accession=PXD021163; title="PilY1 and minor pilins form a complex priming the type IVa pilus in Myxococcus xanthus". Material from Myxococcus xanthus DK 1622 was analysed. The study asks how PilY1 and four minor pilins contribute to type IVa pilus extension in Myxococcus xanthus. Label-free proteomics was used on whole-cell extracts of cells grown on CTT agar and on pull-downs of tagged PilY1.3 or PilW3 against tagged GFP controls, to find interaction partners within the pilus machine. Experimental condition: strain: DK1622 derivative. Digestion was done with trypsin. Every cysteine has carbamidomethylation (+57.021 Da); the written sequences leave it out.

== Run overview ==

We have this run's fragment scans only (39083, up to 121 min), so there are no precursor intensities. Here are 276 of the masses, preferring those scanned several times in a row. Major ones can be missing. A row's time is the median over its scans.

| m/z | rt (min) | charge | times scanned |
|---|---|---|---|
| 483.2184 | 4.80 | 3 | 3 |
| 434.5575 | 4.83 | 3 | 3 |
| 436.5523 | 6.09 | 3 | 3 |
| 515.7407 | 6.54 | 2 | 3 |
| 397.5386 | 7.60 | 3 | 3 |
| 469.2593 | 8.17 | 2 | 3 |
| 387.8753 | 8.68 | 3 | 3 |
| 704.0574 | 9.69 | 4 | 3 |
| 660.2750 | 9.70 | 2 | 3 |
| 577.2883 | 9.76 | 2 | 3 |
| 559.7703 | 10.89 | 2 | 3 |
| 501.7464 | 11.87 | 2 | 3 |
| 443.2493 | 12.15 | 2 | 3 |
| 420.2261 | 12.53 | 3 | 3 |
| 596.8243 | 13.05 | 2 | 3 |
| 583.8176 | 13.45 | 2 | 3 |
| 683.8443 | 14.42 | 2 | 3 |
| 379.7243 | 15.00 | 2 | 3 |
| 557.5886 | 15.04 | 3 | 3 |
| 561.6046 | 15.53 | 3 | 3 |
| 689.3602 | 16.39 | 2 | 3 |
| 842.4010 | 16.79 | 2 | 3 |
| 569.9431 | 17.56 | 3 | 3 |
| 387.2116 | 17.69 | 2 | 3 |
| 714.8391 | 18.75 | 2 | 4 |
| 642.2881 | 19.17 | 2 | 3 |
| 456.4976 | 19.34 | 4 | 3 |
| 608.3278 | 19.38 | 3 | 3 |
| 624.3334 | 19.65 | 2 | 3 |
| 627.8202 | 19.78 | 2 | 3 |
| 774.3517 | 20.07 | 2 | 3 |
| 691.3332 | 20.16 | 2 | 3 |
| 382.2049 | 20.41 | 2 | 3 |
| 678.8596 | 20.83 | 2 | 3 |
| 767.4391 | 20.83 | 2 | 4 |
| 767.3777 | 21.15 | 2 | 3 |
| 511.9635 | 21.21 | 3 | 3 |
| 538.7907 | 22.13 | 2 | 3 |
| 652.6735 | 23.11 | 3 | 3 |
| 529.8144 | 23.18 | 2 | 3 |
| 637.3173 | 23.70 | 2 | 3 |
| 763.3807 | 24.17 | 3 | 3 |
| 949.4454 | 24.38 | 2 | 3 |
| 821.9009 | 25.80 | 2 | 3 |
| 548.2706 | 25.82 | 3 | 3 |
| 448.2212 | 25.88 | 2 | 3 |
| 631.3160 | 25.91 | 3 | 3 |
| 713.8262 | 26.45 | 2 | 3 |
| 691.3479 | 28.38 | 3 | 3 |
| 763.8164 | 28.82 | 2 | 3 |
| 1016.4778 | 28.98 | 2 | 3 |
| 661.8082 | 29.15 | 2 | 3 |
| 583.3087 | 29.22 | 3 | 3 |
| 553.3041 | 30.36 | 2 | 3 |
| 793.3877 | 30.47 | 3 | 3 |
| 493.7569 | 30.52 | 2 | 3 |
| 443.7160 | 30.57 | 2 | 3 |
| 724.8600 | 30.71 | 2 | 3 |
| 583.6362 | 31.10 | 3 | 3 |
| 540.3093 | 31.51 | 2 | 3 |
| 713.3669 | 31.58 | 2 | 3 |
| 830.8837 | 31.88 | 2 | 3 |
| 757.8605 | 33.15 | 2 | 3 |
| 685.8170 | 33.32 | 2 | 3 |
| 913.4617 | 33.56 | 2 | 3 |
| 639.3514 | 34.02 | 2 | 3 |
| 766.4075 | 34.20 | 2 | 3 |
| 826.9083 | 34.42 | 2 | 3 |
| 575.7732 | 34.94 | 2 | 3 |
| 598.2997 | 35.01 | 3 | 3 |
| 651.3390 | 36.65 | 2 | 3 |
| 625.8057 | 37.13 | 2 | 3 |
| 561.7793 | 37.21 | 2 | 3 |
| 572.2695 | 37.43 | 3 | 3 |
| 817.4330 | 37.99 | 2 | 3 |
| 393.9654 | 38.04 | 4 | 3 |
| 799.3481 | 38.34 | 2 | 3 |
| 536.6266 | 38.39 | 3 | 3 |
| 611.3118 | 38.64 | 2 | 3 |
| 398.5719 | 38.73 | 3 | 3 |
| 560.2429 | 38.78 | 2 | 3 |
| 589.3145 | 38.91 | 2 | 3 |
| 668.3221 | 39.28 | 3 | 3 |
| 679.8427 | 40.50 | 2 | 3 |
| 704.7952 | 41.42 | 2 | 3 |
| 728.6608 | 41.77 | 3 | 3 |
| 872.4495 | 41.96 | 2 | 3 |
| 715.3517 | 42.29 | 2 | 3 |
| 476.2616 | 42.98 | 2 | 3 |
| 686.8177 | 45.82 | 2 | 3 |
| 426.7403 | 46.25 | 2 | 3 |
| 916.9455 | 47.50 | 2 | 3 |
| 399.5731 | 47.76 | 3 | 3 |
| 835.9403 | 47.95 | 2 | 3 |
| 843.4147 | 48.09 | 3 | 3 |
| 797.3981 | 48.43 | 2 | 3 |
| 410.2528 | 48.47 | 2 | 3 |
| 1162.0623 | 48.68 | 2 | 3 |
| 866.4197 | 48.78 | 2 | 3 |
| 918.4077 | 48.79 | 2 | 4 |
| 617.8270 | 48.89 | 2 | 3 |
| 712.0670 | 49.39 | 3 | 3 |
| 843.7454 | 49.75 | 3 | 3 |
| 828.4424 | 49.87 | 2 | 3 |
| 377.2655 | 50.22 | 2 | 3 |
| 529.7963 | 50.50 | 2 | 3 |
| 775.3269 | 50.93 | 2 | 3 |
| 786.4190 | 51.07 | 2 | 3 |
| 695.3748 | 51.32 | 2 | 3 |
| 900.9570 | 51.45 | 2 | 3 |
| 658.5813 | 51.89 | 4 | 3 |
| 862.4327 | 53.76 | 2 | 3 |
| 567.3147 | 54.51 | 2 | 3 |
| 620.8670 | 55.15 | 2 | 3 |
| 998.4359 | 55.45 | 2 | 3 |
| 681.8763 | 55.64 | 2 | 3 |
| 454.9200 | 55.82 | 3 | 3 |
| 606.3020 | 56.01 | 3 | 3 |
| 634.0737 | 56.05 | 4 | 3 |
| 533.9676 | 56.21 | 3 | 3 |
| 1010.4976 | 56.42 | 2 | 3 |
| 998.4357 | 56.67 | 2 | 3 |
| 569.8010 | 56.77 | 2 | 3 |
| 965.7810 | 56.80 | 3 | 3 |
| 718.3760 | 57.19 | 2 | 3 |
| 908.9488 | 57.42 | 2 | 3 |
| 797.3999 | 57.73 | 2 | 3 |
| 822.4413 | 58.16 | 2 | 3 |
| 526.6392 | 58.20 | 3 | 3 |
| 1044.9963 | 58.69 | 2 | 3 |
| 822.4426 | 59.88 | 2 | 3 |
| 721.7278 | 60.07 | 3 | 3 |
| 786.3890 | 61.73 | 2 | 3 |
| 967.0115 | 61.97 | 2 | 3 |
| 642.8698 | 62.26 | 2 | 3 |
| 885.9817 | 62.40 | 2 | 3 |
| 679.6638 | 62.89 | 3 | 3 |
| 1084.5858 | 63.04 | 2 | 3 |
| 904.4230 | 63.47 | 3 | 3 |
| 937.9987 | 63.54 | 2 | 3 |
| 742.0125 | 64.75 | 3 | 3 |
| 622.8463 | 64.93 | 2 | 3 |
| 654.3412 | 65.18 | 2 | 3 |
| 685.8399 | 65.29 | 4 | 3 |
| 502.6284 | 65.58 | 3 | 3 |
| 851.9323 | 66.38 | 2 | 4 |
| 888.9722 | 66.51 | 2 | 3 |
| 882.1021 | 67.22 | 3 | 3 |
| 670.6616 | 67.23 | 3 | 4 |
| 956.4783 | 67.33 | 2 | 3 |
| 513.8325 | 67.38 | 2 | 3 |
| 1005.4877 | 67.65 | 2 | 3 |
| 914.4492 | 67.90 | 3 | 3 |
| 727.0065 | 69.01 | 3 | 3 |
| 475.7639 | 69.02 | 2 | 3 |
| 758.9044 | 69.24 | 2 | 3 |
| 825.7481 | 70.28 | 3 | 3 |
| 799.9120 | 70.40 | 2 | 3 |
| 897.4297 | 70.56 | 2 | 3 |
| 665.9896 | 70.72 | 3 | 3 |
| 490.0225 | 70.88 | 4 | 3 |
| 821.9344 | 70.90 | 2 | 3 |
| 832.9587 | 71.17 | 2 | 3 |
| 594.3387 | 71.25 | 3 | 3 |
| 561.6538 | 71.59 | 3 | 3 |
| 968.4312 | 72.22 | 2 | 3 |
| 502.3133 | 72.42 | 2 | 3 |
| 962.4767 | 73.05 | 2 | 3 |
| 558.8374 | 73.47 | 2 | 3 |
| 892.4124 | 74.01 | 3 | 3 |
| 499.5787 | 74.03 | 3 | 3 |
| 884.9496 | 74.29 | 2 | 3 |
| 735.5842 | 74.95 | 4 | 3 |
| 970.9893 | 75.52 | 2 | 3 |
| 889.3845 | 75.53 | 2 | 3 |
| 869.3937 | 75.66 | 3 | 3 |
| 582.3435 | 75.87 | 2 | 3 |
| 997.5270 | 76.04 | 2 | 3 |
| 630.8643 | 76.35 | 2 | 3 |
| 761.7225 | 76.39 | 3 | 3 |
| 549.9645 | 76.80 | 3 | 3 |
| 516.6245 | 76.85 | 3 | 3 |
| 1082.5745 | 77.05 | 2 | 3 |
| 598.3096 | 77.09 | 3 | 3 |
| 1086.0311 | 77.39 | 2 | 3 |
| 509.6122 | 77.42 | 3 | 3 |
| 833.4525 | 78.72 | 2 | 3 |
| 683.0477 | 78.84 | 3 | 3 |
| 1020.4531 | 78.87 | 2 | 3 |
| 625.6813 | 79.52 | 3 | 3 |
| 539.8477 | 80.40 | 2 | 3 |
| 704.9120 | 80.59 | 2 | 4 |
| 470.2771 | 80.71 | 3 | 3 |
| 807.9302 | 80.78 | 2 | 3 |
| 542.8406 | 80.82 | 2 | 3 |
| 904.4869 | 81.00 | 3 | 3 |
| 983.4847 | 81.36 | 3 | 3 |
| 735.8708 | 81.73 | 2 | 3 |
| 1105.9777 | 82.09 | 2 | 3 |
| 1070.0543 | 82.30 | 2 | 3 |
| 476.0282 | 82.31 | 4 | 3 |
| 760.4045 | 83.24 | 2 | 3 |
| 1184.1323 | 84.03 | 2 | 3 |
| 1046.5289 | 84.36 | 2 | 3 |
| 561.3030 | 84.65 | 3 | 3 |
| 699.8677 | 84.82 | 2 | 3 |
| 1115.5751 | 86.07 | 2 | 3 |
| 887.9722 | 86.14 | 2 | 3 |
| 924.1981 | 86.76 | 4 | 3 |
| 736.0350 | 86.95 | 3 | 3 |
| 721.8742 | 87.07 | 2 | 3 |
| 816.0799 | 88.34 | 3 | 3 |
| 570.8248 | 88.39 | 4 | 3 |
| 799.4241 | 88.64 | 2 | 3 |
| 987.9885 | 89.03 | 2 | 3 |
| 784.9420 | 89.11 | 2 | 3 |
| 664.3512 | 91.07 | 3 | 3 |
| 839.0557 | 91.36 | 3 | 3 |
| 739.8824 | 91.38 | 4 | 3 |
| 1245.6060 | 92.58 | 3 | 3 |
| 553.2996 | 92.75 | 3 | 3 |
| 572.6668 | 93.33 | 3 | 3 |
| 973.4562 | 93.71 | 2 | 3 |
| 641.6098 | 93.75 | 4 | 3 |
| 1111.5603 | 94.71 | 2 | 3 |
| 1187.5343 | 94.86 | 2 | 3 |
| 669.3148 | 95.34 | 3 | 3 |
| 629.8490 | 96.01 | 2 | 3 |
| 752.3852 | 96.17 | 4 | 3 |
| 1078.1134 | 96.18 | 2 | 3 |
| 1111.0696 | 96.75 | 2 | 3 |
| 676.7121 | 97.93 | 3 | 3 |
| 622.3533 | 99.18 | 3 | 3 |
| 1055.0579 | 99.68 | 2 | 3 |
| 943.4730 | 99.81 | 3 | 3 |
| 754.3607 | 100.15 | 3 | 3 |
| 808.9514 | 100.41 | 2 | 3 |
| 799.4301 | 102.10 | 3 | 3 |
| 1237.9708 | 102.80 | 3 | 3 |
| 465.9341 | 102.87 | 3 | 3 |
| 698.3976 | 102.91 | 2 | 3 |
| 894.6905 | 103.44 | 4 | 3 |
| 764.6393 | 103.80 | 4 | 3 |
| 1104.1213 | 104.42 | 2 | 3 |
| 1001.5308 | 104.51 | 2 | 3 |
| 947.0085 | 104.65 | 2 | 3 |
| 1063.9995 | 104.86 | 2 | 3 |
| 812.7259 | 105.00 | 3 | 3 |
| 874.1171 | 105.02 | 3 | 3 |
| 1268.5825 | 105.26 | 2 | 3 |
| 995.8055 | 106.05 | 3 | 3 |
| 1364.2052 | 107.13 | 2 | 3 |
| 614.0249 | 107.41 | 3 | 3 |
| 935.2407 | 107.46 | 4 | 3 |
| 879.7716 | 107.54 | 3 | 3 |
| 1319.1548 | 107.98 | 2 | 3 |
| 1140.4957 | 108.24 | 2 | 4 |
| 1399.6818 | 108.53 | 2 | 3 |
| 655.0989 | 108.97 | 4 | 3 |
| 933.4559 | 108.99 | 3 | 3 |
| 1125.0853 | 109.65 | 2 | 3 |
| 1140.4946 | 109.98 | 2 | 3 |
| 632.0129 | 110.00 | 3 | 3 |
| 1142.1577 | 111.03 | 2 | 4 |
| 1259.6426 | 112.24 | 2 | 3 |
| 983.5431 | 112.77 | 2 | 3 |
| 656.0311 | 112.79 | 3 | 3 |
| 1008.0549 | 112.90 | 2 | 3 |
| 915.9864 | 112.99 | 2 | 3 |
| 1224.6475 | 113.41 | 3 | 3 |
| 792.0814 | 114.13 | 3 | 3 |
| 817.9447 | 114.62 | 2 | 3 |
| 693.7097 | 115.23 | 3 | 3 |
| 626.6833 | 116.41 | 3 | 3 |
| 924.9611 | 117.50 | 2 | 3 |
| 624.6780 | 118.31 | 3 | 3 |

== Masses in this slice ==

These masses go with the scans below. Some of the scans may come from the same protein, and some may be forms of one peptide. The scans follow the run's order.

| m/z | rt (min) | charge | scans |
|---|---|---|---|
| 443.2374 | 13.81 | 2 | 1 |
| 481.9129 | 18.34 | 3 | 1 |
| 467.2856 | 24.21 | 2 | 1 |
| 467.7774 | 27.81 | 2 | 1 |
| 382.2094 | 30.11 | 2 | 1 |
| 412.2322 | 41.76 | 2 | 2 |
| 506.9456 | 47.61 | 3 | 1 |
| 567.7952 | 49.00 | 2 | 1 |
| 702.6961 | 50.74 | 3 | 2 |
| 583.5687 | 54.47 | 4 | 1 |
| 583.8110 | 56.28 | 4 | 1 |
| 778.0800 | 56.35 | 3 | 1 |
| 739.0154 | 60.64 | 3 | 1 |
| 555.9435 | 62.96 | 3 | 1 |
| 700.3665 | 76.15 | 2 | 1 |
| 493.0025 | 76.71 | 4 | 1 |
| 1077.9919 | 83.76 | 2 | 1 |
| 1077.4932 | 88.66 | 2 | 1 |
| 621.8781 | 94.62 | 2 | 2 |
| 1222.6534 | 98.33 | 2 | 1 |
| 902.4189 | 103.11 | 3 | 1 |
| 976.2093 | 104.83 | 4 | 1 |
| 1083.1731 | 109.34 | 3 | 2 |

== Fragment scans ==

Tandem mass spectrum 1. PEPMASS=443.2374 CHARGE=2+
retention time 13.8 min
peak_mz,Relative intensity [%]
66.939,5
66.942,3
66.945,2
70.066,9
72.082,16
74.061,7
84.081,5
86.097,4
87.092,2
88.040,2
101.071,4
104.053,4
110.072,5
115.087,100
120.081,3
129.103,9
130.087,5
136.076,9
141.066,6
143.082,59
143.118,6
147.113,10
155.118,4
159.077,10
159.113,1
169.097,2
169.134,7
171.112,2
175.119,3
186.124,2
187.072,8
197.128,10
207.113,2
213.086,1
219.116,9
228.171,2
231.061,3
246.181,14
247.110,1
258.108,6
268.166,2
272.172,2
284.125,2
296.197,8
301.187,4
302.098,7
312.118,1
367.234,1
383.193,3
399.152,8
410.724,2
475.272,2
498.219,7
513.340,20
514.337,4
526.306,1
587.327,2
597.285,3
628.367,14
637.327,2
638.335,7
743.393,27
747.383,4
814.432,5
What each peak is: y1 +K = 147.11, y2 +V = 246.18, y5 +APV = 513.34, y6 +D = 628.37, y7 +D = 743.39, y8 +A = 814.43, b2 +AA = 143.08, b3 +D = 258.11, y1-H2O = 129.10, y1-NH3 = 130.09, y2-H2O = 228.17, a2 = 115.09, AD-CO internal = 159.08, AP internal = 169.10, PV-CO internal = 169.13, AD internal = 187.07, PV internal = 197.13, DD internal = 231.06, APV internal = 268.17, DAP internal = 284.13, PVV internal = 296.20, ADD internal = 302.10, APVV internal = 367.23, DAPV internal = 383.19, DDAP internal = 399.15, imm P = 70.07, imm V = 72.08, imm K-NH3 = 84.08, imm D = 88.04
Suggested sequence: AADDAPVVK 99%
From: Type IV pilus assembly ATPase PilB (pilB, Q1D098)

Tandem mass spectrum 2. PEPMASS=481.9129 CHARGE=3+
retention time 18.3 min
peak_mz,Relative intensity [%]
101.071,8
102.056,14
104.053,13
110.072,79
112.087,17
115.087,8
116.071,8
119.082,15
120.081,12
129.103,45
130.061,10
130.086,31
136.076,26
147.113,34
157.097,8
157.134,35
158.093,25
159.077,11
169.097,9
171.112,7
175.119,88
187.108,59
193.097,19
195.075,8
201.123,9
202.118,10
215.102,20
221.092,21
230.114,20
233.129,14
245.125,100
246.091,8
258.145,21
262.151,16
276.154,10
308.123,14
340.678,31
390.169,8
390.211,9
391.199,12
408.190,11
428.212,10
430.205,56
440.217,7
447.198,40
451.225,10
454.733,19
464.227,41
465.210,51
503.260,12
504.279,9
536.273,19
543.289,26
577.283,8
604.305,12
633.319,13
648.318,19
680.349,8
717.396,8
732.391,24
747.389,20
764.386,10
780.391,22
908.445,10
What each peak is: y1 +K = 147.11, y2 +E = 276.15, y4 +PY = 536.27, y6 +VE = 764.39, y7^2 +H = 451.23, b3^2 +RAS = 158.09, b4 +D = 430.21, b5 +I = 543.29, b6 +H = 680.35, b6^2 = 340.68, b7^2 +V = 390.21, b8^2 +E = 454.73, b9^2 +P = 503.26, y1-H2O = 129.10, y1-NH3 = 130.09, y2-H2O = 258.15, EPY internal = 390.17, imm E = 102.06, imm H = 110.07, imm R-NH3 = 112.09, imm Y = 136.08
Suggested sequence: RASDIHVEPYEK 99%
From: Type IV pilus assembly ATPase PilB (pilB, Q1D098)

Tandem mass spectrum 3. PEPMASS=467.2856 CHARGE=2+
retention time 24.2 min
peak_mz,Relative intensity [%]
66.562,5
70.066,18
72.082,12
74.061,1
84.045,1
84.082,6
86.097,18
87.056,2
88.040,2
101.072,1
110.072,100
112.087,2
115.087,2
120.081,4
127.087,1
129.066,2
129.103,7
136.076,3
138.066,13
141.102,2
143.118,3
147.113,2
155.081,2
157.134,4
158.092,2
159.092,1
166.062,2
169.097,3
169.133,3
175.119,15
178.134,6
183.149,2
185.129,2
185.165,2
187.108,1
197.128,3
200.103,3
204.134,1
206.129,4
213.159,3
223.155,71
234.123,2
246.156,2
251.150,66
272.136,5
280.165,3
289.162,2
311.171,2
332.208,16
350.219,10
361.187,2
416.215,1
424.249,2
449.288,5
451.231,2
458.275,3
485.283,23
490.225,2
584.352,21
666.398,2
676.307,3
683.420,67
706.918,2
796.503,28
What each peak is: y1 +R = 175.12, y2 +N = 289.16, y4 +PV = 485.28, y5 +V = 584.35, y6 +V = 683.42, y7 +L = 796.50, b2 +HL = 251.15, b3 +V = 350.22, b4 +V = 449.29, y1-NH3 = 158.09, y2-NH3 = 272.14, y6-NH3 = 666.40, b3-H2O = 332.21, a2 = 223.16, p-H2O^2 = 458.28, VP-CO internal = 169.13, LV-CO internal = 185.17, VP internal = 197.13, LV internal = 213.16, PVN internal = 311.17, imm P = 70.07, imm V = 72.08, imm L/I = 86.10, imm N = 87.06, imm H = 110.07, imm R-NH3 = 112.09
Suggested sequence: HLVVPVNR 99%
From: Type IV pilus assembly ATPase PilB (pilB, Q1D098)

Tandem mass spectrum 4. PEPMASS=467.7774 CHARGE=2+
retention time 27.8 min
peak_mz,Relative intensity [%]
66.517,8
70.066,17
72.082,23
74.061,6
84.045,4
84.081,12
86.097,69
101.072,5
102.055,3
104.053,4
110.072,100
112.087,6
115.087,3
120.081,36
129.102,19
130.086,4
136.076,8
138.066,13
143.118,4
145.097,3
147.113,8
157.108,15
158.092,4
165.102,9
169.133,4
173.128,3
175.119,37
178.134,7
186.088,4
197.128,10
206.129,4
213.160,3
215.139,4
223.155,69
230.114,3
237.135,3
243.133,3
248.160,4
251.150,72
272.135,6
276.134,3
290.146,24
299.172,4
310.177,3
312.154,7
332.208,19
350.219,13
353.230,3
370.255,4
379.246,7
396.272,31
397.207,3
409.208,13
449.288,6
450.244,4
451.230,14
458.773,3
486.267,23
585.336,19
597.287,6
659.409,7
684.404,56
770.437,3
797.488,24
Relative to scan 3, the neutral mass is about 0.98 Da heavier. The peaks in common include scan 3's b2, b3, b4 and y1. Moved by the same mass: scan 3's y2 to 290.15, y4 to 486.27, y5 to 585.34, y6 to 684.40, y7 to 797.49.
What each peak is: y1 +R = 175.12, y2 +N(deam) = 290.15, y4 +PV = 486.27, y5 +V = 585.34, y6 +V = 684.40, y7 +L = 797.49, b2 +HL = 251.15, b3 +V = 350.22, b4 +V = 449.29, y1-H2O = 157.11, y1-NH3 = 158.09, y2-H2O = 272.14, b3-H2O = 332.21, a2 = 223.16, p-H2O^2 = 458.77, VP-CO internal = 169.13, VP internal = 197.13, LV internal = 213.16, PVN(deam) internal = 312.15, imm P = 70.07, imm V = 72.08, imm L/I = 86.10, imm H = 110.07, imm R-NH3 = 112.09
Suggested sequence: HLVVPVN(deam)R 98%
From: Type IV pilus assembly ATPase PilB (pilB, Q1D098)

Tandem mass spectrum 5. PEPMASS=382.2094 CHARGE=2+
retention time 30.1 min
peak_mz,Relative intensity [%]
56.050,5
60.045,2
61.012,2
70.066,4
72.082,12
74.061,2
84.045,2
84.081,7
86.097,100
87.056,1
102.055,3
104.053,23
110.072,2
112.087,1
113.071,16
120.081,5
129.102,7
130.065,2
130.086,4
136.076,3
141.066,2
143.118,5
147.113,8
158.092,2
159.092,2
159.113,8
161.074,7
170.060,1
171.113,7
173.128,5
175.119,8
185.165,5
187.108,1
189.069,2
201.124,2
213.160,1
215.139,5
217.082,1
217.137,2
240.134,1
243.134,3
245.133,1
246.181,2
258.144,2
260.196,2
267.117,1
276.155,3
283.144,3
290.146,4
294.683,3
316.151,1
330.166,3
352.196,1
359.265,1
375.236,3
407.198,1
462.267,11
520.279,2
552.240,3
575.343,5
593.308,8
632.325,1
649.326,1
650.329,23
What each peak is: y1 +R = 175.12, y3 +SL = 375.24, y4 +S = 462.27, y5 +M = 593.31, y6 +G = 650.33, b2 +LG = 171.11, y1-NH3 = 158.09, y6-H2O = 632.33, a2 = 143.12, GM-CO internal = 161.07, SL-CO internal = 173.13, GM internal = 189.07, SL internal = 201.12, imm S = 60.05, imm L/I = 86.10, imm M = 104.05, imm R-NH3 = 112.09
Suggested sequence: LGMSSLR 99%
From: Type IV pilus assembly ATPase PilB (pilB, Q1D098)

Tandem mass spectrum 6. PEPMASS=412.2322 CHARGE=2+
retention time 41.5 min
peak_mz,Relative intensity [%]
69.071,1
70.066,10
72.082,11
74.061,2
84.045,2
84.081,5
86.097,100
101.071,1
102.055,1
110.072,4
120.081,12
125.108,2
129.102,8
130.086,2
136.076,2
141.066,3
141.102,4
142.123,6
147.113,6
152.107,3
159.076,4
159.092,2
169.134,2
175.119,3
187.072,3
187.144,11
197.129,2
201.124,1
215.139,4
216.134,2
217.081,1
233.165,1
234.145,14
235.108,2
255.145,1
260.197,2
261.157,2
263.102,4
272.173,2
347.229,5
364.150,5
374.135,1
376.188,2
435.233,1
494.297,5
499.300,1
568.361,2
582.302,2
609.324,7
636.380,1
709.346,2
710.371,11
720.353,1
What each peak is: y1 +K = 147.11, y2 +S = 234.15, y3 +L = 347.23, y4 +F = 494.30, y5 +D = 609.32, y6 +T = 710.37, b2 +LT = 215.14, y1-H2O = 129.10, y1-NH3 = 130.09, y2-H2O = 216.13, b2-H2O = 197.13, a2 = 187.14, LS internal = 201.12, TD internal = 217.08, FL-CO internal = 233.17, DF-CO internal = 235.11, FL internal = 261.16, DF internal = 263.10, TDF internal = 364.15, DFL internal = 376.19, imm T = 74.06, imm K-NH3 = 84.08, imm L/I = 86.10, imm F = 120.08
Suggested sequence: LTDFLSK 99%
From: Type IV pilus assembly ATPase PilB (pilB, Q1D098)

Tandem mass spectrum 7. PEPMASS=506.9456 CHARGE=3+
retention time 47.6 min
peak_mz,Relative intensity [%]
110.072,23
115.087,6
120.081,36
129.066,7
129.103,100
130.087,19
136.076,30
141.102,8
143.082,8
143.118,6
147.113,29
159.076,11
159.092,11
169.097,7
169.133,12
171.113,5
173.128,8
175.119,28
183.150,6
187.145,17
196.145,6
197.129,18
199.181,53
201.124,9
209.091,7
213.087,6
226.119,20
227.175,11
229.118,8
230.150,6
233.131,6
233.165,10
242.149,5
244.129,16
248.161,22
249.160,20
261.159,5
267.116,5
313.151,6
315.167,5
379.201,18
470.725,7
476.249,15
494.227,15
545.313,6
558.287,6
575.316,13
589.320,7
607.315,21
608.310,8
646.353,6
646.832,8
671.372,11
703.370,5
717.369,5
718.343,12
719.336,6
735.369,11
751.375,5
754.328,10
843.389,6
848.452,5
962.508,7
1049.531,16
What each peak is: y1 +K = 147.11, y2 +T = 248.16, y3 +M = 379.20, y4 +D = 494.23, y5 +L = 607.32, y6 +Q = 735.37, y7 +L = 848.45, y8 +N = 962.51, y9 +S = 1049.53, y10^2 +K = 589.32, y11^2 +D = 646.83, y12^2 +L = 703.37, b2 +LL = 227.18, b6 = 671.37, y1-H2O = 129.10, y1-NH3 = 130.09, y2-H2O = 230.15, y6-H2O = 717.37, y6-NH3 = 718.34, a2 = 199.18, SNL internal = 315.17
Suggested sequence: LLDKSNLQLDMTK 99%
From: Type IV pilus assembly ATPase PilB (pilB, Q1D098)

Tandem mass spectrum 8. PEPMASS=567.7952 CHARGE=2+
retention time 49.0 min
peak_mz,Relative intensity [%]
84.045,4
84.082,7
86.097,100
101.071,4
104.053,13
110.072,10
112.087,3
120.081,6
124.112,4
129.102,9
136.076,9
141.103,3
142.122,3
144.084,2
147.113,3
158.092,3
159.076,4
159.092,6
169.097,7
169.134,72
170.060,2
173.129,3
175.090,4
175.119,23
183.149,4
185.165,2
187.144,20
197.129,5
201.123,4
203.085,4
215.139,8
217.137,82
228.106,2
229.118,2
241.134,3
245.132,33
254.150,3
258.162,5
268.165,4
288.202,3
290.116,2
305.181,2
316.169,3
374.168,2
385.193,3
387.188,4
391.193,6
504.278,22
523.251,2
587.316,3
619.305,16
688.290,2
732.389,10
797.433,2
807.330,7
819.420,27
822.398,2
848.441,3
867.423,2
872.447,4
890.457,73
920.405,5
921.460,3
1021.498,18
What each peak is: y1 +R = 175.12, y3 +SE = 391.19, y4 +I = 504.28, y5 +D = 619.31, y6 +L = 732.39, y7 +S = 819.42, y8 +A = 890.46, y9 +M = 1021.50, b2 +IM = 245.13, b3 +A = 316.17, y1-NH3 = 158.09, y3-NH3 = 374.17, y8-H2O = 872.45, b4-H2O = 385.19, a2 = 217.14, AS internal = 159.08, SL-CO internal = 173.13, MA-CO internal = 175.09, SL internal = 201.12, MA internal = 203.09, LD internal = 229.12, MAS internal = 290.12, ASLD internal = 387.19, imm E-H2O = 84.05, imm L/I = 86.10, imm M = 104.05, imm R-NH3 = 112.09
Suggested sequence: IMASLDISER 99%
From: Type IV pilus assembly ATPase PilB (pilB, Q1D098)

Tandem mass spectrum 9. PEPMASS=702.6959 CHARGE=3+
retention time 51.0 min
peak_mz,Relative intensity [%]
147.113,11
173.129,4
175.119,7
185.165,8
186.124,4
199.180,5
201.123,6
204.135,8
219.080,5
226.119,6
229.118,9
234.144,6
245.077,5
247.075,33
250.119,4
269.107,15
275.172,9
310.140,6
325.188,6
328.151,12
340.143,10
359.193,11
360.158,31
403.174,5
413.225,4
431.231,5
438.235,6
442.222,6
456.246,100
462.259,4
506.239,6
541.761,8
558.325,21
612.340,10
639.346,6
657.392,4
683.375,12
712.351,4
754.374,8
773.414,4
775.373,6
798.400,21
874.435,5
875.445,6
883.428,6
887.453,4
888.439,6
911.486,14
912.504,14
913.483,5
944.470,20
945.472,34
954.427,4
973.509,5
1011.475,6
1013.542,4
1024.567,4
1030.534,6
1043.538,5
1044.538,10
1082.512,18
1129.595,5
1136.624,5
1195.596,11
What each peak is: y1 +K = 147.11, y3 +PD = 359.19, y4 +P = 456.25, y6 +GV = 612.34, y7 +A = 683.38, y8 +D = 798.40, y9 +I = 911.49, y10 +L = 1024.57, b6 = 639.35, b7 +D = 754.37, b9 +EQ = 1011.48, b9^2 = 506.24, b10 +A = 1082.51, b10^2 = 541.76, b11 +L = 1195.60, b13^2 +ID = 712.35, y4-H2O = 438.24, ID-CO internal = 201.12, ID internal = 229.12, DE internal = 245.08, PPD internal = 310.14, AGVP internal = 325.19
Suggested sequence: KPAENVDEQALIDAGVPPDK 99%
From: Type IV pilus assembly ATPase PilB (pilB, Q1D098)

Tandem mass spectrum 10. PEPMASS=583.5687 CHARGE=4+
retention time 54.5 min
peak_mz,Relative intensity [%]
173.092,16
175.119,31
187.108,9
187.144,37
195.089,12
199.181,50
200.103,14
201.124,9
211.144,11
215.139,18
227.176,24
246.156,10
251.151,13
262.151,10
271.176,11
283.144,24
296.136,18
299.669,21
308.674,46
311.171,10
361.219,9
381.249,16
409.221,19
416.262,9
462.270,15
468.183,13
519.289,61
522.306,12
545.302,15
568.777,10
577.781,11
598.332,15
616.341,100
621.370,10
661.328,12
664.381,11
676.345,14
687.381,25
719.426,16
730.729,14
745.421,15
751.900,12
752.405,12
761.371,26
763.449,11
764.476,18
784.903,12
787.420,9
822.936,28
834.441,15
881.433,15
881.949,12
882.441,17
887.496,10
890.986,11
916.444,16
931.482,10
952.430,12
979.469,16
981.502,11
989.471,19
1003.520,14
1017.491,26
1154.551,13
What each peak is: y1 +R = 175.12, y2 +S = 262.15, y3 +V = 361.22, y4 +T = 462.27, y5 +G = 519.29, y6 +P = 616.34, y6^2 = 308.67, y7 +A = 687.38, y9 +ND = 916.44, y10 +T = 1017.49, y11 +H = 1154.55, y11^2 = 577.78, y15^2 = 784.90, y16^2 +V = 834.44, y17^2 +L = 890.99, b7 = 664.38, b8 +V = 763.45, b16^2 = 822.94, y6-H2O = 598.33, y6-H2O^2 = 299.67, y11-H2O^2 = 568.78, y13-NH3^2 = 676.35, VS internal = 187.11, LT-CO internal = 187.14, GH internal = 195.09, LS internal = 201.12, LT internal = 215.14, HL internal = 251.15, TGH internal = 296.14, LTGH internal = 409.22, HTND internal = 468.18
Suggested sequence: AALTGHLVLSTLHTNDAPGTVSR 99%
From: Type IV pilus assembly ATPase PilB (pilB, Q1D098)

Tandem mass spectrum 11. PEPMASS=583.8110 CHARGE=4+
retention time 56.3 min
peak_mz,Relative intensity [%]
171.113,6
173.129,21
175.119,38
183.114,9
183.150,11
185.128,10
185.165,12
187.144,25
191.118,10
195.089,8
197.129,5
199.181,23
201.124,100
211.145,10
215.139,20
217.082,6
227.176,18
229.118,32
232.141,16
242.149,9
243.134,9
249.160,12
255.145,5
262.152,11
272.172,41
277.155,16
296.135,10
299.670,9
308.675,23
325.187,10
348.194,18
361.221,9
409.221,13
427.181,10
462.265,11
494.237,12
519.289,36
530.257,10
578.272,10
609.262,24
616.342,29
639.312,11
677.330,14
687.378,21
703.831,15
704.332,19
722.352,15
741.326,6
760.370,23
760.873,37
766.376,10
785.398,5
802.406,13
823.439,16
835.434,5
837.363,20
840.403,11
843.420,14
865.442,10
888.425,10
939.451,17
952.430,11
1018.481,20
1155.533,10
Relative to scan 10, the neutral mass is about 0.97 Da heavier. Recurring here: scan 10's y1, y2, y3, y4, y5, y6, y6^2 and y7. Moved by the same mass, divided by the ion's charge: that scan's b16^2 to 823.44, y10 to 1018.48, y11 to 1155.53, y11^2 to 578.27, y15^2 to 785.40.
What each peak is: y1 +R = 175.12, y2 +S = 262.15, y3 +V = 361.22, y4 +T = 462.27, y5 +G = 519.29, y6 +P = 616.34, y6^2 = 308.68, y7 +A = 687.38, y8 +D = 802.41, y10 +TN(deam) = 1018.48, y11 +H = 1155.53, y11^2 = 578.27, y15^2 = 785.40, b16^2 = 823.44, y6-H2O^2 = 299.67, TGH internal = 296.14, LTGH internal = 409.22
Suggested sequence: AALTGHLVLSTLHTN(deam)DAPGTVSR 95%
From: Type IV pilus assembly ATPase PilB (pilB, Q1D098)

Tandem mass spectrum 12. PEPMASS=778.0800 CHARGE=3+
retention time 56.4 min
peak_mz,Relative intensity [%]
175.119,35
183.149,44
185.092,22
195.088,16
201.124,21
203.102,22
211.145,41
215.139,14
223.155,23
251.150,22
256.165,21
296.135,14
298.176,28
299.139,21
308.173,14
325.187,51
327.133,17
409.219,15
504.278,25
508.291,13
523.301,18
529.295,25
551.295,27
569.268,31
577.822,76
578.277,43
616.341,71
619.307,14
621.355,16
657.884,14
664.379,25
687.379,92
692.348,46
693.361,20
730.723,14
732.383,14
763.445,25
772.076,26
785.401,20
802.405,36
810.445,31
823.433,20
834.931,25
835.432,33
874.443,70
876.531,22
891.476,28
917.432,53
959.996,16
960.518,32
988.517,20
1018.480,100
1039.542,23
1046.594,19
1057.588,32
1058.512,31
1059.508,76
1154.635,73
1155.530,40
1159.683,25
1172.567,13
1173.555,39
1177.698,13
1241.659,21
Same neutral mass as scan 11, in a different charge state and at about the same time. Recurring here: that scan's y1, y6, y7, y8, y10, y11, y11^2 and y15^2.
What each peak is: y1 +R = 175.12, y6 = 616.34, y7 +A = 687.38, y8 +D = 802.41, y9 +N(deam) = 917.43, y10 +T = 1018.48, y11 +H = 1155.53, y11^2 = 578.28, y15^2 = 785.40, y16^2 +V = 834.93, y17^2 +L = 891.48, y18^2 +H = 960.00, y19^2 +G = 988.52, y21^3 +LT = 730.72, b3 +AAL = 256.17, b6 +TGH = 551.30, b7 +L = 664.38, b8 +V = 763.45, b9 +L = 876.53, b12 +STL = 1177.70, b13^2 +H = 657.88, b16^2 +TN(deam)D = 823.43, y11-H2O^2 = 569.27, b11-H2O = 1046.59, b12-H2O = 1159.68, a6 = 523.30, p-H2O^3 = 772.08, GH internal = 195.09, LS internal = 201.12, LT internal = 215.14, HL-CO internal = 223.16, HL internal = 251.15, TGH internal = 296.14, GHL internal = 308.17, LTGH internal = 409.22, y16^2 13C = 835.43
Suggested sequence: AALTGHLVLSTLHTN(deam)DAPGTVSR 99%
From: Type IV pilus assembly ATPase PilB (pilB, Q1D098)

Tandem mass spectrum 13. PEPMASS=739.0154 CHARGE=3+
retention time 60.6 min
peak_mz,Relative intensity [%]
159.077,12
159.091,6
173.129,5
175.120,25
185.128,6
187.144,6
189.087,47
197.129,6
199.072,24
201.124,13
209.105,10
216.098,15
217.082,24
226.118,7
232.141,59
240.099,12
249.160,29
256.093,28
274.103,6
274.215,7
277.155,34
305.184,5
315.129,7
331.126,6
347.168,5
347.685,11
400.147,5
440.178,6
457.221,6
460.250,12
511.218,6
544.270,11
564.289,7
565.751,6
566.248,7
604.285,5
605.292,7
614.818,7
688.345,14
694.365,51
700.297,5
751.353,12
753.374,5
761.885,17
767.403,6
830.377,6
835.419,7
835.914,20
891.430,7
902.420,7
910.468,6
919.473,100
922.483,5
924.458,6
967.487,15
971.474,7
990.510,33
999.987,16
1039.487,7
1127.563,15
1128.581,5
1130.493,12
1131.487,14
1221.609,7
What each peak is: y1 +R = 175.12, y2 +G = 232.14, y3 +D = 347.17, y4 +L = 460.25, y6 +PH = 694.37, y6^2 = 347.69, y8 +PQ = 919.47, y9 +A = 990.51, y10 +H = 1127.56, y10^2 = 564.29, y11^2 +T = 614.82, y12^2 +F = 688.35, y13^2 +F = 761.89, y14^2 +F = 835.42, y17^2 +GSQ = 971.47, y18^2 +G = 999.99, b2 +DT = 217.08, b3 +G = 274.10, b4 +G = 331.13, y13-NH3^2 = 753.37, b2-H2O = 199.07, b3-H2O = 256.09, b5-H2O = 400.15, a2 = 189.09, TG internal = 159.08, HA internal = 209.11, SQ internal = 216.10, PQ internal = 226.12, FTHA internal = 457.22
Suggested sequence: DTGGSQFFFTHAPQPHLDGR 99%
From: Peptidyl-prolyl cis-trans isomerase (MXAN_4676, Q1D3D1)

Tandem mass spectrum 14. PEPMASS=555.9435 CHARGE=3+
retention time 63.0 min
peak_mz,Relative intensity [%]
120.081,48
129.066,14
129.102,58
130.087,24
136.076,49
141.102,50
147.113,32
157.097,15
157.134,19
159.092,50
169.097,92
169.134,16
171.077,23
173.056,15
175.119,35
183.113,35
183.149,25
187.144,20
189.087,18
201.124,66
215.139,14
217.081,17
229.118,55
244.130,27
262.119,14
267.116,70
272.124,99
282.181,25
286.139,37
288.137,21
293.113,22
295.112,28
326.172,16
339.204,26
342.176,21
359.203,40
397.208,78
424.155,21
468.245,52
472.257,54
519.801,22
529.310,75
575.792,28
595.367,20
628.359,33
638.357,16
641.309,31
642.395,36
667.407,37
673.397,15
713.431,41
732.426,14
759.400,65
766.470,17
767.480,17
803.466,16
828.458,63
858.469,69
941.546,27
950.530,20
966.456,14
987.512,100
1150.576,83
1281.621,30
What each peak is: y1 +K = 147.11, y4 +PPM = 472.26, y5 +R = 628.36, y6 +M = 759.40, y7 +V = 858.47, y8 +E = 987.51, y9 +Y = 1150.58, y9^2 = 575.79, y10 +M = 1281.62, y10^2 = 641.31, b2 +ID = 229.12, b3 +G = 286.14, y1-H2O = 129.10, y1-NH3 = 130.09, a2 = 201.12, DGV internal = 272.12, GVM internal = 288.14, MYE internal = 424.16, imm Y = 136.08
Suggested sequence: IDGVMYEVMRPPMK 99%
From: Type IV pilus assembly ATPase PilB (pilB, Q1D098)

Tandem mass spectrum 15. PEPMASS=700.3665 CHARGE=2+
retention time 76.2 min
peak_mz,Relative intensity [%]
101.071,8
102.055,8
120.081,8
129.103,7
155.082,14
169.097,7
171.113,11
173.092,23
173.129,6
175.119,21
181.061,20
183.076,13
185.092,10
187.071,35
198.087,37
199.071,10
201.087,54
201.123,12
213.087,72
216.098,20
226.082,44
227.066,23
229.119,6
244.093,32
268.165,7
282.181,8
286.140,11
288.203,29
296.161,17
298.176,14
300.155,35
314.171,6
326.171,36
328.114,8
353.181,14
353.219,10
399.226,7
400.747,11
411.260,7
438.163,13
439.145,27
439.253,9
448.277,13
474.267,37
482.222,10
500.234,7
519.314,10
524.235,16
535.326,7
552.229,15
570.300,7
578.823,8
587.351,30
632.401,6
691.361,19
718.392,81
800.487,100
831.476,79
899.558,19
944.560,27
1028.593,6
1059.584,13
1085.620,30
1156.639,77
What each peak is: y1 +R = 175.12, y2 +I = 288.20, y4 +GE = 474.27, y5 +I = 587.35, y6 +M = 718.39, y7 +I = 831.48, y8 +I = 944.56, y9 +D = 1059.58, y10 +P = 1156.64, y10^2 = 578.82, b2 +QD = 244.09, b2-H2O = 226.08, b2-NH3 = 227.07, b4-H2O = 438.16, b4-NH3 = 439.15, b5-NH3 = 552.23, a1 = 101.07, a2 = 216.10, p-H2O^2 = 691.36, IG internal = 171.11, DP-CO internal = 185.09, GE internal = 187.07, DI-CO internal = 201.12, DP internal = 213.09, DI internal = 229.12, IGE internal = 300.16, PDI internal = 326.17, DPD internal = 328.11, PDII internal = 439.25, imm E = 102.06
Suggested sequence: QDPDIIMIGEIR 99%
From: Type IV pilus assembly ATPase PilB (pilB, Q1D098)
Likely also present: EALGEVPALASLTK, charge 2, m/z 699.90; its peaks: b2 = 201.09, b3 = 314.17, y4 = 448.28, b5 = 500.23, y5 = 519.31, y6 = 632.40, y8 = 800.49, y9 = 899.56, y10 = 1028.59, y11 = 1085.62

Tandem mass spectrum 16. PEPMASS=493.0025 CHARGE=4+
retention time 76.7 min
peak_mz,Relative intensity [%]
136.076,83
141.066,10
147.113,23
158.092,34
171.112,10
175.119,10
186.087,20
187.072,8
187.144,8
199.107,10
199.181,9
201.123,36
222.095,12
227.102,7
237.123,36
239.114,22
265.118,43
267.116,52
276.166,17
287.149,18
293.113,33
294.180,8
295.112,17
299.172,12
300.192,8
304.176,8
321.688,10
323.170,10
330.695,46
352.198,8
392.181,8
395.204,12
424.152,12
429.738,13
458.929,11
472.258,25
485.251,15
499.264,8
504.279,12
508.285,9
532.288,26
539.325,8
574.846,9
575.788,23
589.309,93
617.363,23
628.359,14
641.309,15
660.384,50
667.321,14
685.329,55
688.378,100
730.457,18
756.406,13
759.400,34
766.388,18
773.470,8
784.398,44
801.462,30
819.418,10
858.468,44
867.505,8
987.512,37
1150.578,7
Against scan 14, this peptide measures about 303.17 Da heavier. The peaks in common include scan 14's y4, y5, y6, y7, y8, y9, y9^2 and y10^2. Moved by the same mass: scan 14's b2 to 532.29 (b4 here), b3 to 589.31 (b5 here).
What each peak is: y1 +K = 147.11, y4 +PPM = 472.26, y5 +R = 628.36, y6 +M = 759.40, y7 +V = 858.47, y7^2 = 429.74, y8 +E = 987.51, y9 +Y = 1150.58, y9^2 = 575.79, y10^2 +M = 641.31, b2 +FR = 304.18, b4 +ID = 532.29, b5 +G = 589.31, b6 +V = 688.38, b7 +M = 819.42, y8-H2O^2 = 485.25, b2-NH3 = 287.15, a6 = 660.38, YE-CO internal = 265.12, MY-CO internal = 267.12, YE internal = 293.11, MY internal = 295.11, YEV internal = 392.18, MYE internal = 424.15, imm Y = 136.08
Suggested sequence: FRIDGVMYEVMRPPMK 99%
From: Type IV pilus assembly ATPase PilB (pilB, Q1D098)

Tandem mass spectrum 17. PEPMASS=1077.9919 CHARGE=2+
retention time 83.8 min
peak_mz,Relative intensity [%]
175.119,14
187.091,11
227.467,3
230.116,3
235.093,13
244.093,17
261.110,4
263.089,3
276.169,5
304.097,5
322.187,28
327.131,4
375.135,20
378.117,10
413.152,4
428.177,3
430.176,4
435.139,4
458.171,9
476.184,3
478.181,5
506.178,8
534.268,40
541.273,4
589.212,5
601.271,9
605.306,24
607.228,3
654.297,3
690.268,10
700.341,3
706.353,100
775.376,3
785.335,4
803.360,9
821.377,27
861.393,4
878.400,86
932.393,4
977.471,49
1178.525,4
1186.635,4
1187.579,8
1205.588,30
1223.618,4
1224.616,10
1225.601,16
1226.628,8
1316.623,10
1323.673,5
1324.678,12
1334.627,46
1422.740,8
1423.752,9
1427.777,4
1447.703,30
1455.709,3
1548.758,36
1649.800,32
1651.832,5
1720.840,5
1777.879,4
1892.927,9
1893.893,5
What each peak is: y2 +RF = 322.19, y4 +PD = 534.27, y5 +A = 605.31, y6 +T = 706.35, y7 +N(deam) = 821.38, y8 +G = 878.40, y9 +V = 977.47, y11 +EV = 1205.59, y12 +E = 1334.63, y13 +L = 1447.70, y14 +T = 1548.76, y15 +T = 1649.80, y16 +A = 1720.84, y17 +G = 1777.88, b2 +MM = 263.09, b3 +D = 378.12, b4 +G = 435.14, b5 +A = 506.18, b6 +T = 607.23, b11 = 1178.53, y7-H2O = 803.36, y11-H2O = 1187.58, y12-H2O = 1316.62, b6-H2O = 589.21, b7-H2O = 690.27, b9-H2O = 932.39, a2 = 235.09, a5 = 478.18, GAT internal = 230.12, DGA internal = 244.09, MDG internal = 304.10, MDGA internal = 375.14
Suggested sequence: MMDGATTLEEVVGN(deam)TAPDRF 99%
From: Type IV pilus assembly ATPase PilB (pilB, Q1D098)

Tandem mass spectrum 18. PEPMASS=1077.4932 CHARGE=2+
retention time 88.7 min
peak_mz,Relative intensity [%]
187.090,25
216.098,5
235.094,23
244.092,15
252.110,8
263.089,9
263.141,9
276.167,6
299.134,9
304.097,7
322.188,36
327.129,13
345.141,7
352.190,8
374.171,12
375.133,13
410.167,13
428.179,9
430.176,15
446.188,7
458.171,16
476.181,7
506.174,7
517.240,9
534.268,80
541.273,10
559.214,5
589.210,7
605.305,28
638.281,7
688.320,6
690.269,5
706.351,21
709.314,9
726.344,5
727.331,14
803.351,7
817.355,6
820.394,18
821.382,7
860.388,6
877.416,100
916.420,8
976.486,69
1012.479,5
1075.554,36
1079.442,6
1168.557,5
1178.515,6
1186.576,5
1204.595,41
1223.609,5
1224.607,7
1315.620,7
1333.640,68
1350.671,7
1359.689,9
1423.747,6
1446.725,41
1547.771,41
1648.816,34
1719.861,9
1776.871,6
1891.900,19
Against scan 17, the neutral mass is about 1.00 Da lighter. Shared peaks include scan 17's b2, b5, b11, y2, y4, y5 and y6. Shifted by that mass: scan 17's y7 to 820.39, y8 to 877.42, y9 to 976.49, y11 to 1204.60, y12 to 1333.64.
What each peak is: y2 +RF = 322.19, y4 +PD = 534.27, y5 +A = 605.31, y6 +T = 706.35, y7 +N = 820.39, y8 +G = 877.42, y9 +V = 976.49, y10 +V = 1075.55, y11 +E = 1204.60, y12 +E = 1333.64, y13 +L = 1446.73, y14 +T = 1547.77, y15 +T = 1648.82, y16 +A = 1719.86, y17 +G = 1776.87, y18 +D = 1891.90, b2 +MM = 263.09, b5 +DGA = 506.17, b10 = 1079.44, b11 +V = 1178.52, y4-NH3 = 517.24, y8-NH3 = 860.39, y11-H2O = 1186.58, y12-H2O = 1315.62, b6-H2O = 589.21, a2 = 235.09, NT internal = 216.10, DGA internal = 244.09, MDG internal = 304.10, DGAT internal = 345.14, MDGA internal = 375.13
Suggested sequence: MMDGATTLEEVVGNTAPDRF 99%
From: Type IV pilus assembly ATPase PilB (pilB, Q1D098)

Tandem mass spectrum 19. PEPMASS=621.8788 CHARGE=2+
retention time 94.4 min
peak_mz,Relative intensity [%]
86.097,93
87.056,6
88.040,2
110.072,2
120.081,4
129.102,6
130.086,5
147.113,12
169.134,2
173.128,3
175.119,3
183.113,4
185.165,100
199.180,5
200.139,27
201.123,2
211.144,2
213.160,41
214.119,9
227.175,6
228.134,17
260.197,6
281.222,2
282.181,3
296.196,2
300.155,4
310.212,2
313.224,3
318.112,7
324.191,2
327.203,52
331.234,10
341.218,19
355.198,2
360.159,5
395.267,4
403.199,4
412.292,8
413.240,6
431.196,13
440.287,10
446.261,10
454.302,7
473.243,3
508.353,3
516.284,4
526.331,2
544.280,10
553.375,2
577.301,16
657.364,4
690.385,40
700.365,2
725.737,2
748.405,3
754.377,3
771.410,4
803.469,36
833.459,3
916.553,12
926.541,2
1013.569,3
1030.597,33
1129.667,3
What each peak is: y1 +K = 147.11, y2 +I = 260.20, y3 +A = 331.23, y4 +D = 446.26, y5 +M = 577.30, y6 +L = 690.39, y7 +I = 803.47, y8 +L = 916.55, y9 +N = 1030.60, y10 +V = 1129.67, b2 +LV = 213.16, b3 +N = 327.20, b4 +L = 440.29, b5 +I = 553.38, y1-H2O = 129.10, y1-NH3 = 130.09, y3-H2O = 313.22, y9-NH3 = 1013.57, a2 = 185.17, a4 = 412.29, LI-CO internal = 199.18, NL-CO internal = 200.14, VN internal = 214.12, LI internal = 227.18, NL internal = 228.13, DAI internal = 300.16, MDA internal = 318.11, NLI internal = 341.22, LMD internal = 360.16, LMDA internal = 431.20, NLIL internal = 454.30, ILMD internal = 473.24, imm L/I = 86.10, imm N = 87.06, imm D = 88.04
Suggested sequence: LVNLILMDAIK 99%
From: Type IV pilus assembly ATPase PilB (pilB, Q1D098)

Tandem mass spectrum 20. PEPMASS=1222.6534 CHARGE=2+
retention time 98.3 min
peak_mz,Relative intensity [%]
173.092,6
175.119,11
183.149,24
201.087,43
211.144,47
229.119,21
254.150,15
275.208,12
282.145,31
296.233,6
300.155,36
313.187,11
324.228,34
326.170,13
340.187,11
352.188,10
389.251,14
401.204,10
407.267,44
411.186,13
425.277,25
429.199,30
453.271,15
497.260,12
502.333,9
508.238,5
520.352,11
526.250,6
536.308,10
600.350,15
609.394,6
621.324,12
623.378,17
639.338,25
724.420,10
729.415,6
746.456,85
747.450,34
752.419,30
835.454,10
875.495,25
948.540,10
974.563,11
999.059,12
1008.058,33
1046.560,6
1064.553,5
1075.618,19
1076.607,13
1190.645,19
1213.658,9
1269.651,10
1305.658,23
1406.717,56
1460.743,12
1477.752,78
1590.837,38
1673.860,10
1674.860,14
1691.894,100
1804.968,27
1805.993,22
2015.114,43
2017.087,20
What each peak is: none made
Suggested sequence: unidentified

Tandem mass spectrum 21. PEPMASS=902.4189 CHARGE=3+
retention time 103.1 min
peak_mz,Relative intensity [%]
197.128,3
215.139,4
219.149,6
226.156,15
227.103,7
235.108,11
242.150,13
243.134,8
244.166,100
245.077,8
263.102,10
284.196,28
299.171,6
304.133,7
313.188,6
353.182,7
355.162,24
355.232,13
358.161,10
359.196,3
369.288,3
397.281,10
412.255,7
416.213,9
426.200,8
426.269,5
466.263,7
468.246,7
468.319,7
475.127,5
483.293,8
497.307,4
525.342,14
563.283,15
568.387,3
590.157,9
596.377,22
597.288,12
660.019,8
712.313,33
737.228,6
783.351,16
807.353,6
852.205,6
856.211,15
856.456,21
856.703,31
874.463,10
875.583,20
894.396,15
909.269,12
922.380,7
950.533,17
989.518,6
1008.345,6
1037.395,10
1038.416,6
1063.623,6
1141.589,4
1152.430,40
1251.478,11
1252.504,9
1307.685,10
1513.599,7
What each peak is: y2 +PK = 244.17, y3 +D = 359.20, y4 +G = 416.21, y5 +F = 563.28, y7 +ED = 807.35, y8 +D = 922.38, y9 +D = 1037.40, y10 +D = 1152.43, y13 +DFV = 1513.60, b3 +VAL = 284.20, b4 +L = 397.28, b5 +Q = 525.34, b6 +A = 596.38, b9 +PEQ = 950.53, b10 +L = 1063.62, b12 +ED = 1307.69, y2-H2O = 226.16, a4 = 369.29, LE-CO internal = 215.14, PE internal = 227.10, DF-CO internal = 235.11, LQ internal = 242.15, LE internal = 243.13, ED internal = 245.08, DF internal = 263.10, LQA internal = 313.19, PEQ internal = 355.16, LLQ internal = 355.23, LED internal = 358.16, QAPE internal = 426.20, ALLQ internal = 426.27, PEQL internal = 468.25, PEQLE internal = 597.29, PEQLED internal = 712.31
Suggested sequence: VALLQAPEQLEDFVDDDEDFGDPK 99%
From: DUF1877 domain-containing protein (MXAN_1109, Q1DDA4)

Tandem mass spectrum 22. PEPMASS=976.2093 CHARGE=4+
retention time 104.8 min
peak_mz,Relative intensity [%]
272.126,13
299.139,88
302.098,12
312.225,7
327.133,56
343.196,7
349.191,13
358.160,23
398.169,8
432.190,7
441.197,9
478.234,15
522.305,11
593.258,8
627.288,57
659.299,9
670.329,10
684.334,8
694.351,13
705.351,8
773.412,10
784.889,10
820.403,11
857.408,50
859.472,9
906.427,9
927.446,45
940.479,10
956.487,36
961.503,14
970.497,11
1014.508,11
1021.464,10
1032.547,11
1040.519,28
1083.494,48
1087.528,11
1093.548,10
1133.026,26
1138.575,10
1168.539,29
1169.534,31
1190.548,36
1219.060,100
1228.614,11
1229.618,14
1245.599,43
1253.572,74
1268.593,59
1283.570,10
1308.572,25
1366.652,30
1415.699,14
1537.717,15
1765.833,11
What each peak is: y3 +MAK = 349.19, y4 +E = 478.23, y5 +D = 593.26, y7 +NI = 820.40, y11 = 1308.57, y13 +TK = 1537.72, y15 +EV = 1765.83, y19^2 = 1083.49, y20^2 +V = 1133.03, y21^2 +D = 1190.55, y22^2 +G = 1219.06, y23^2 +V = 1268.59, b2 +YY = 327.13, b3 +A = 398.17, b11 = 1253.57, b11^2 = 627.29, b12 +I = 1366.65, a2 = 299.14, VGD internal = 272.13, LED internal = 358.16
Suggested sequence: YYAEKGPSLEDIVGDVGDDIEVTKEETENIDEMAK 90%
From: Type IV pilus assembly ATPase PilB (pilB, Q1D098)

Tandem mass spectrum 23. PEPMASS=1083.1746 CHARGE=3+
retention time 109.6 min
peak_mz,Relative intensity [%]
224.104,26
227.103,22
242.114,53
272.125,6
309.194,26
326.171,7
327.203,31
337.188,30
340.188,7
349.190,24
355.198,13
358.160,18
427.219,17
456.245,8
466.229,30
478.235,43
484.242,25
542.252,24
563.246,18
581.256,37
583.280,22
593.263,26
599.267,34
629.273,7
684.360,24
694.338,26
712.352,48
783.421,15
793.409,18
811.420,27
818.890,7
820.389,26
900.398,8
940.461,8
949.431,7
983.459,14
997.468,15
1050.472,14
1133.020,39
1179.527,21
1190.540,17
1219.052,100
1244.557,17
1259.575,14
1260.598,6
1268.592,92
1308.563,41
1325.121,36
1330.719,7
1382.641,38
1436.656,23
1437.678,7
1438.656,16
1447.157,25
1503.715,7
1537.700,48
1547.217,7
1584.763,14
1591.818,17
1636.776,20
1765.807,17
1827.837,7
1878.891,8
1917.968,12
Compared with scan 22, the neutral mass is about 654.31 Da lighter. Recurring here: scan 22's y7, y11, y13, y15, y20^2, y21^2, y22^2 and y23^2. Moved by the same mass: that scan's b11 to 599.27 (b6 here), b12 to 712.35 (b7 here).
What each peak is: y3 +MAK = 349.19, y4 +E = 478.24, y5 +D = 593.26, y7 +NI = 820.39, y8 +E = 949.43, y9 +T = 1050.47, y10 +E = 1179.53, y11 +E = 1308.56, y12 +K = 1436.66, y13 +T = 1537.70, y14 +V = 1636.78, y14^2 = 818.89, y15 +E = 1765.81, y16 +I = 1878.89, y17^2 +D = 997.47, y20^2 +VGD = 1133.02, y21^2 +D = 1190.54, y22^2 +G = 1219.05, y23^2 +V = 1268.59, y24^2 +I = 1325.12, y25^2 +D = 1382.64, y26^2 +E = 1447.16, y27^2 +L = 1503.72, y28^2 +S = 1547.22, b3 +GPS = 242.11, b4 +L = 355.20, b5 +E = 484.24, b6 +D = 599.27, b7 +I = 712.35, b8 +V = 811.42, b10 +GD = 983.46, y23-H2O^2 = 1259.58, y26-NH3^2 = 1438.66, b3-H2O = 224.10, b4-H2O = 337.19, b5-H2O = 466.23, b6-H2O = 581.26, b7-H2O = 694.34, b8-H2O = 793.41, a4 = 327.20, a5 = 456.25, a7 = 684.36, a8 = 783.42, VGD internal = 272.13, LED internal = 358.16, PSLE internal = 427.22
Suggested sequence: GPSLEDIVGDVGDDIEVTKEETENIDEMAK 99%
From: Type IV pilus assembly ATPase PilB (pilB, Q1D098)

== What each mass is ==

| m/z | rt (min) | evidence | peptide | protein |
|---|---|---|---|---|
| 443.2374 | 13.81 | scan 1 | AADDAPVVK | pilB |
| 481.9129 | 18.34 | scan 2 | RASDIHVEPYEK | pilB |
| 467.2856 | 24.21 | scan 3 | HLVVPVNR | pilB |
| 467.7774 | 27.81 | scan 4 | HLVVPVN(deam)R | pilB |
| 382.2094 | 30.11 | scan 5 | LGMSSLR | pilB |
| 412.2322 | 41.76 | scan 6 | LTDFLSK | pilB |
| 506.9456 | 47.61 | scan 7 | LLDKSNLQLDMTK | pilB |
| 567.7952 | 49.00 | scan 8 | IMASLDISER | pilB |
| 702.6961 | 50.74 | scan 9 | KPAENVDEQALIDAGVPPDK | pilB |
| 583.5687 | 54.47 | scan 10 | AALTGHLVLSTLHTNDAPGTVSR | pilB |
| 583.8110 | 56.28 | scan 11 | AALTGHLVLSTLHTN(deam)DAPGTVSR | pilB |
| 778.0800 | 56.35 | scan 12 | AALTGHLVLSTLHTN(deam)DAPGTVSR | pilB |
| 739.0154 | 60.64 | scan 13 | DTGGSQFFFTHAPQPHLDGR | Peptidyl-prolyl cis-trans isomerase (Q1D3D1) |
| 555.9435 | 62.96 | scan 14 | IDGVMYEVMRPPMK | pilB |
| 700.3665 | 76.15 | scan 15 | QDPDIIMIGEIR | pilB |
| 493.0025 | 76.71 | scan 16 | FRIDGVMYEVMRPPMK | pilB |
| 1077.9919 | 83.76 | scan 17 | MMDGATTLEEVVGN(deam)TAPDRF | pilB |
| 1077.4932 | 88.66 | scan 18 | MMDGATTLEEVVGNTAPDRF | pilB |
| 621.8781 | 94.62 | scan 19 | LVNLILMDAIK | pilB |
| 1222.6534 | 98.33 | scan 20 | no label | - |
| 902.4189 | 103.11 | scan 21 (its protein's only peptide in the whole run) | VALLQAPEQLEDFVDDDEDFGDPK | DUF1877 domain-containing protein (Q1DDA4) (rests on one peptide) |
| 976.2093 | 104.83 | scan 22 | YYAEKGPSLEDIVGDVGDDIEVTKEETENIDEMAK | pilB |
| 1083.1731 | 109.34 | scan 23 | GPSLEDIVGDVGDDIEVTKEETENIDEMAK | pilB |

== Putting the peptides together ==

- Scans 1, 2, 3, 4, 5, 6, 7, 8, 9, 10, 11, 12, 14, 15, 16, 17, 18, 19, 22 and 23: 16 peptides of Type IV pilus assembly ATPase PilB (pilB, Q1D098). These scans cover residues 49-55, 85-92, 138-192, 194-205, 211-226, 237-246, 283-295, 382-393, 404-426, 459-478, 534-540 and 547-566 of its 566 residues.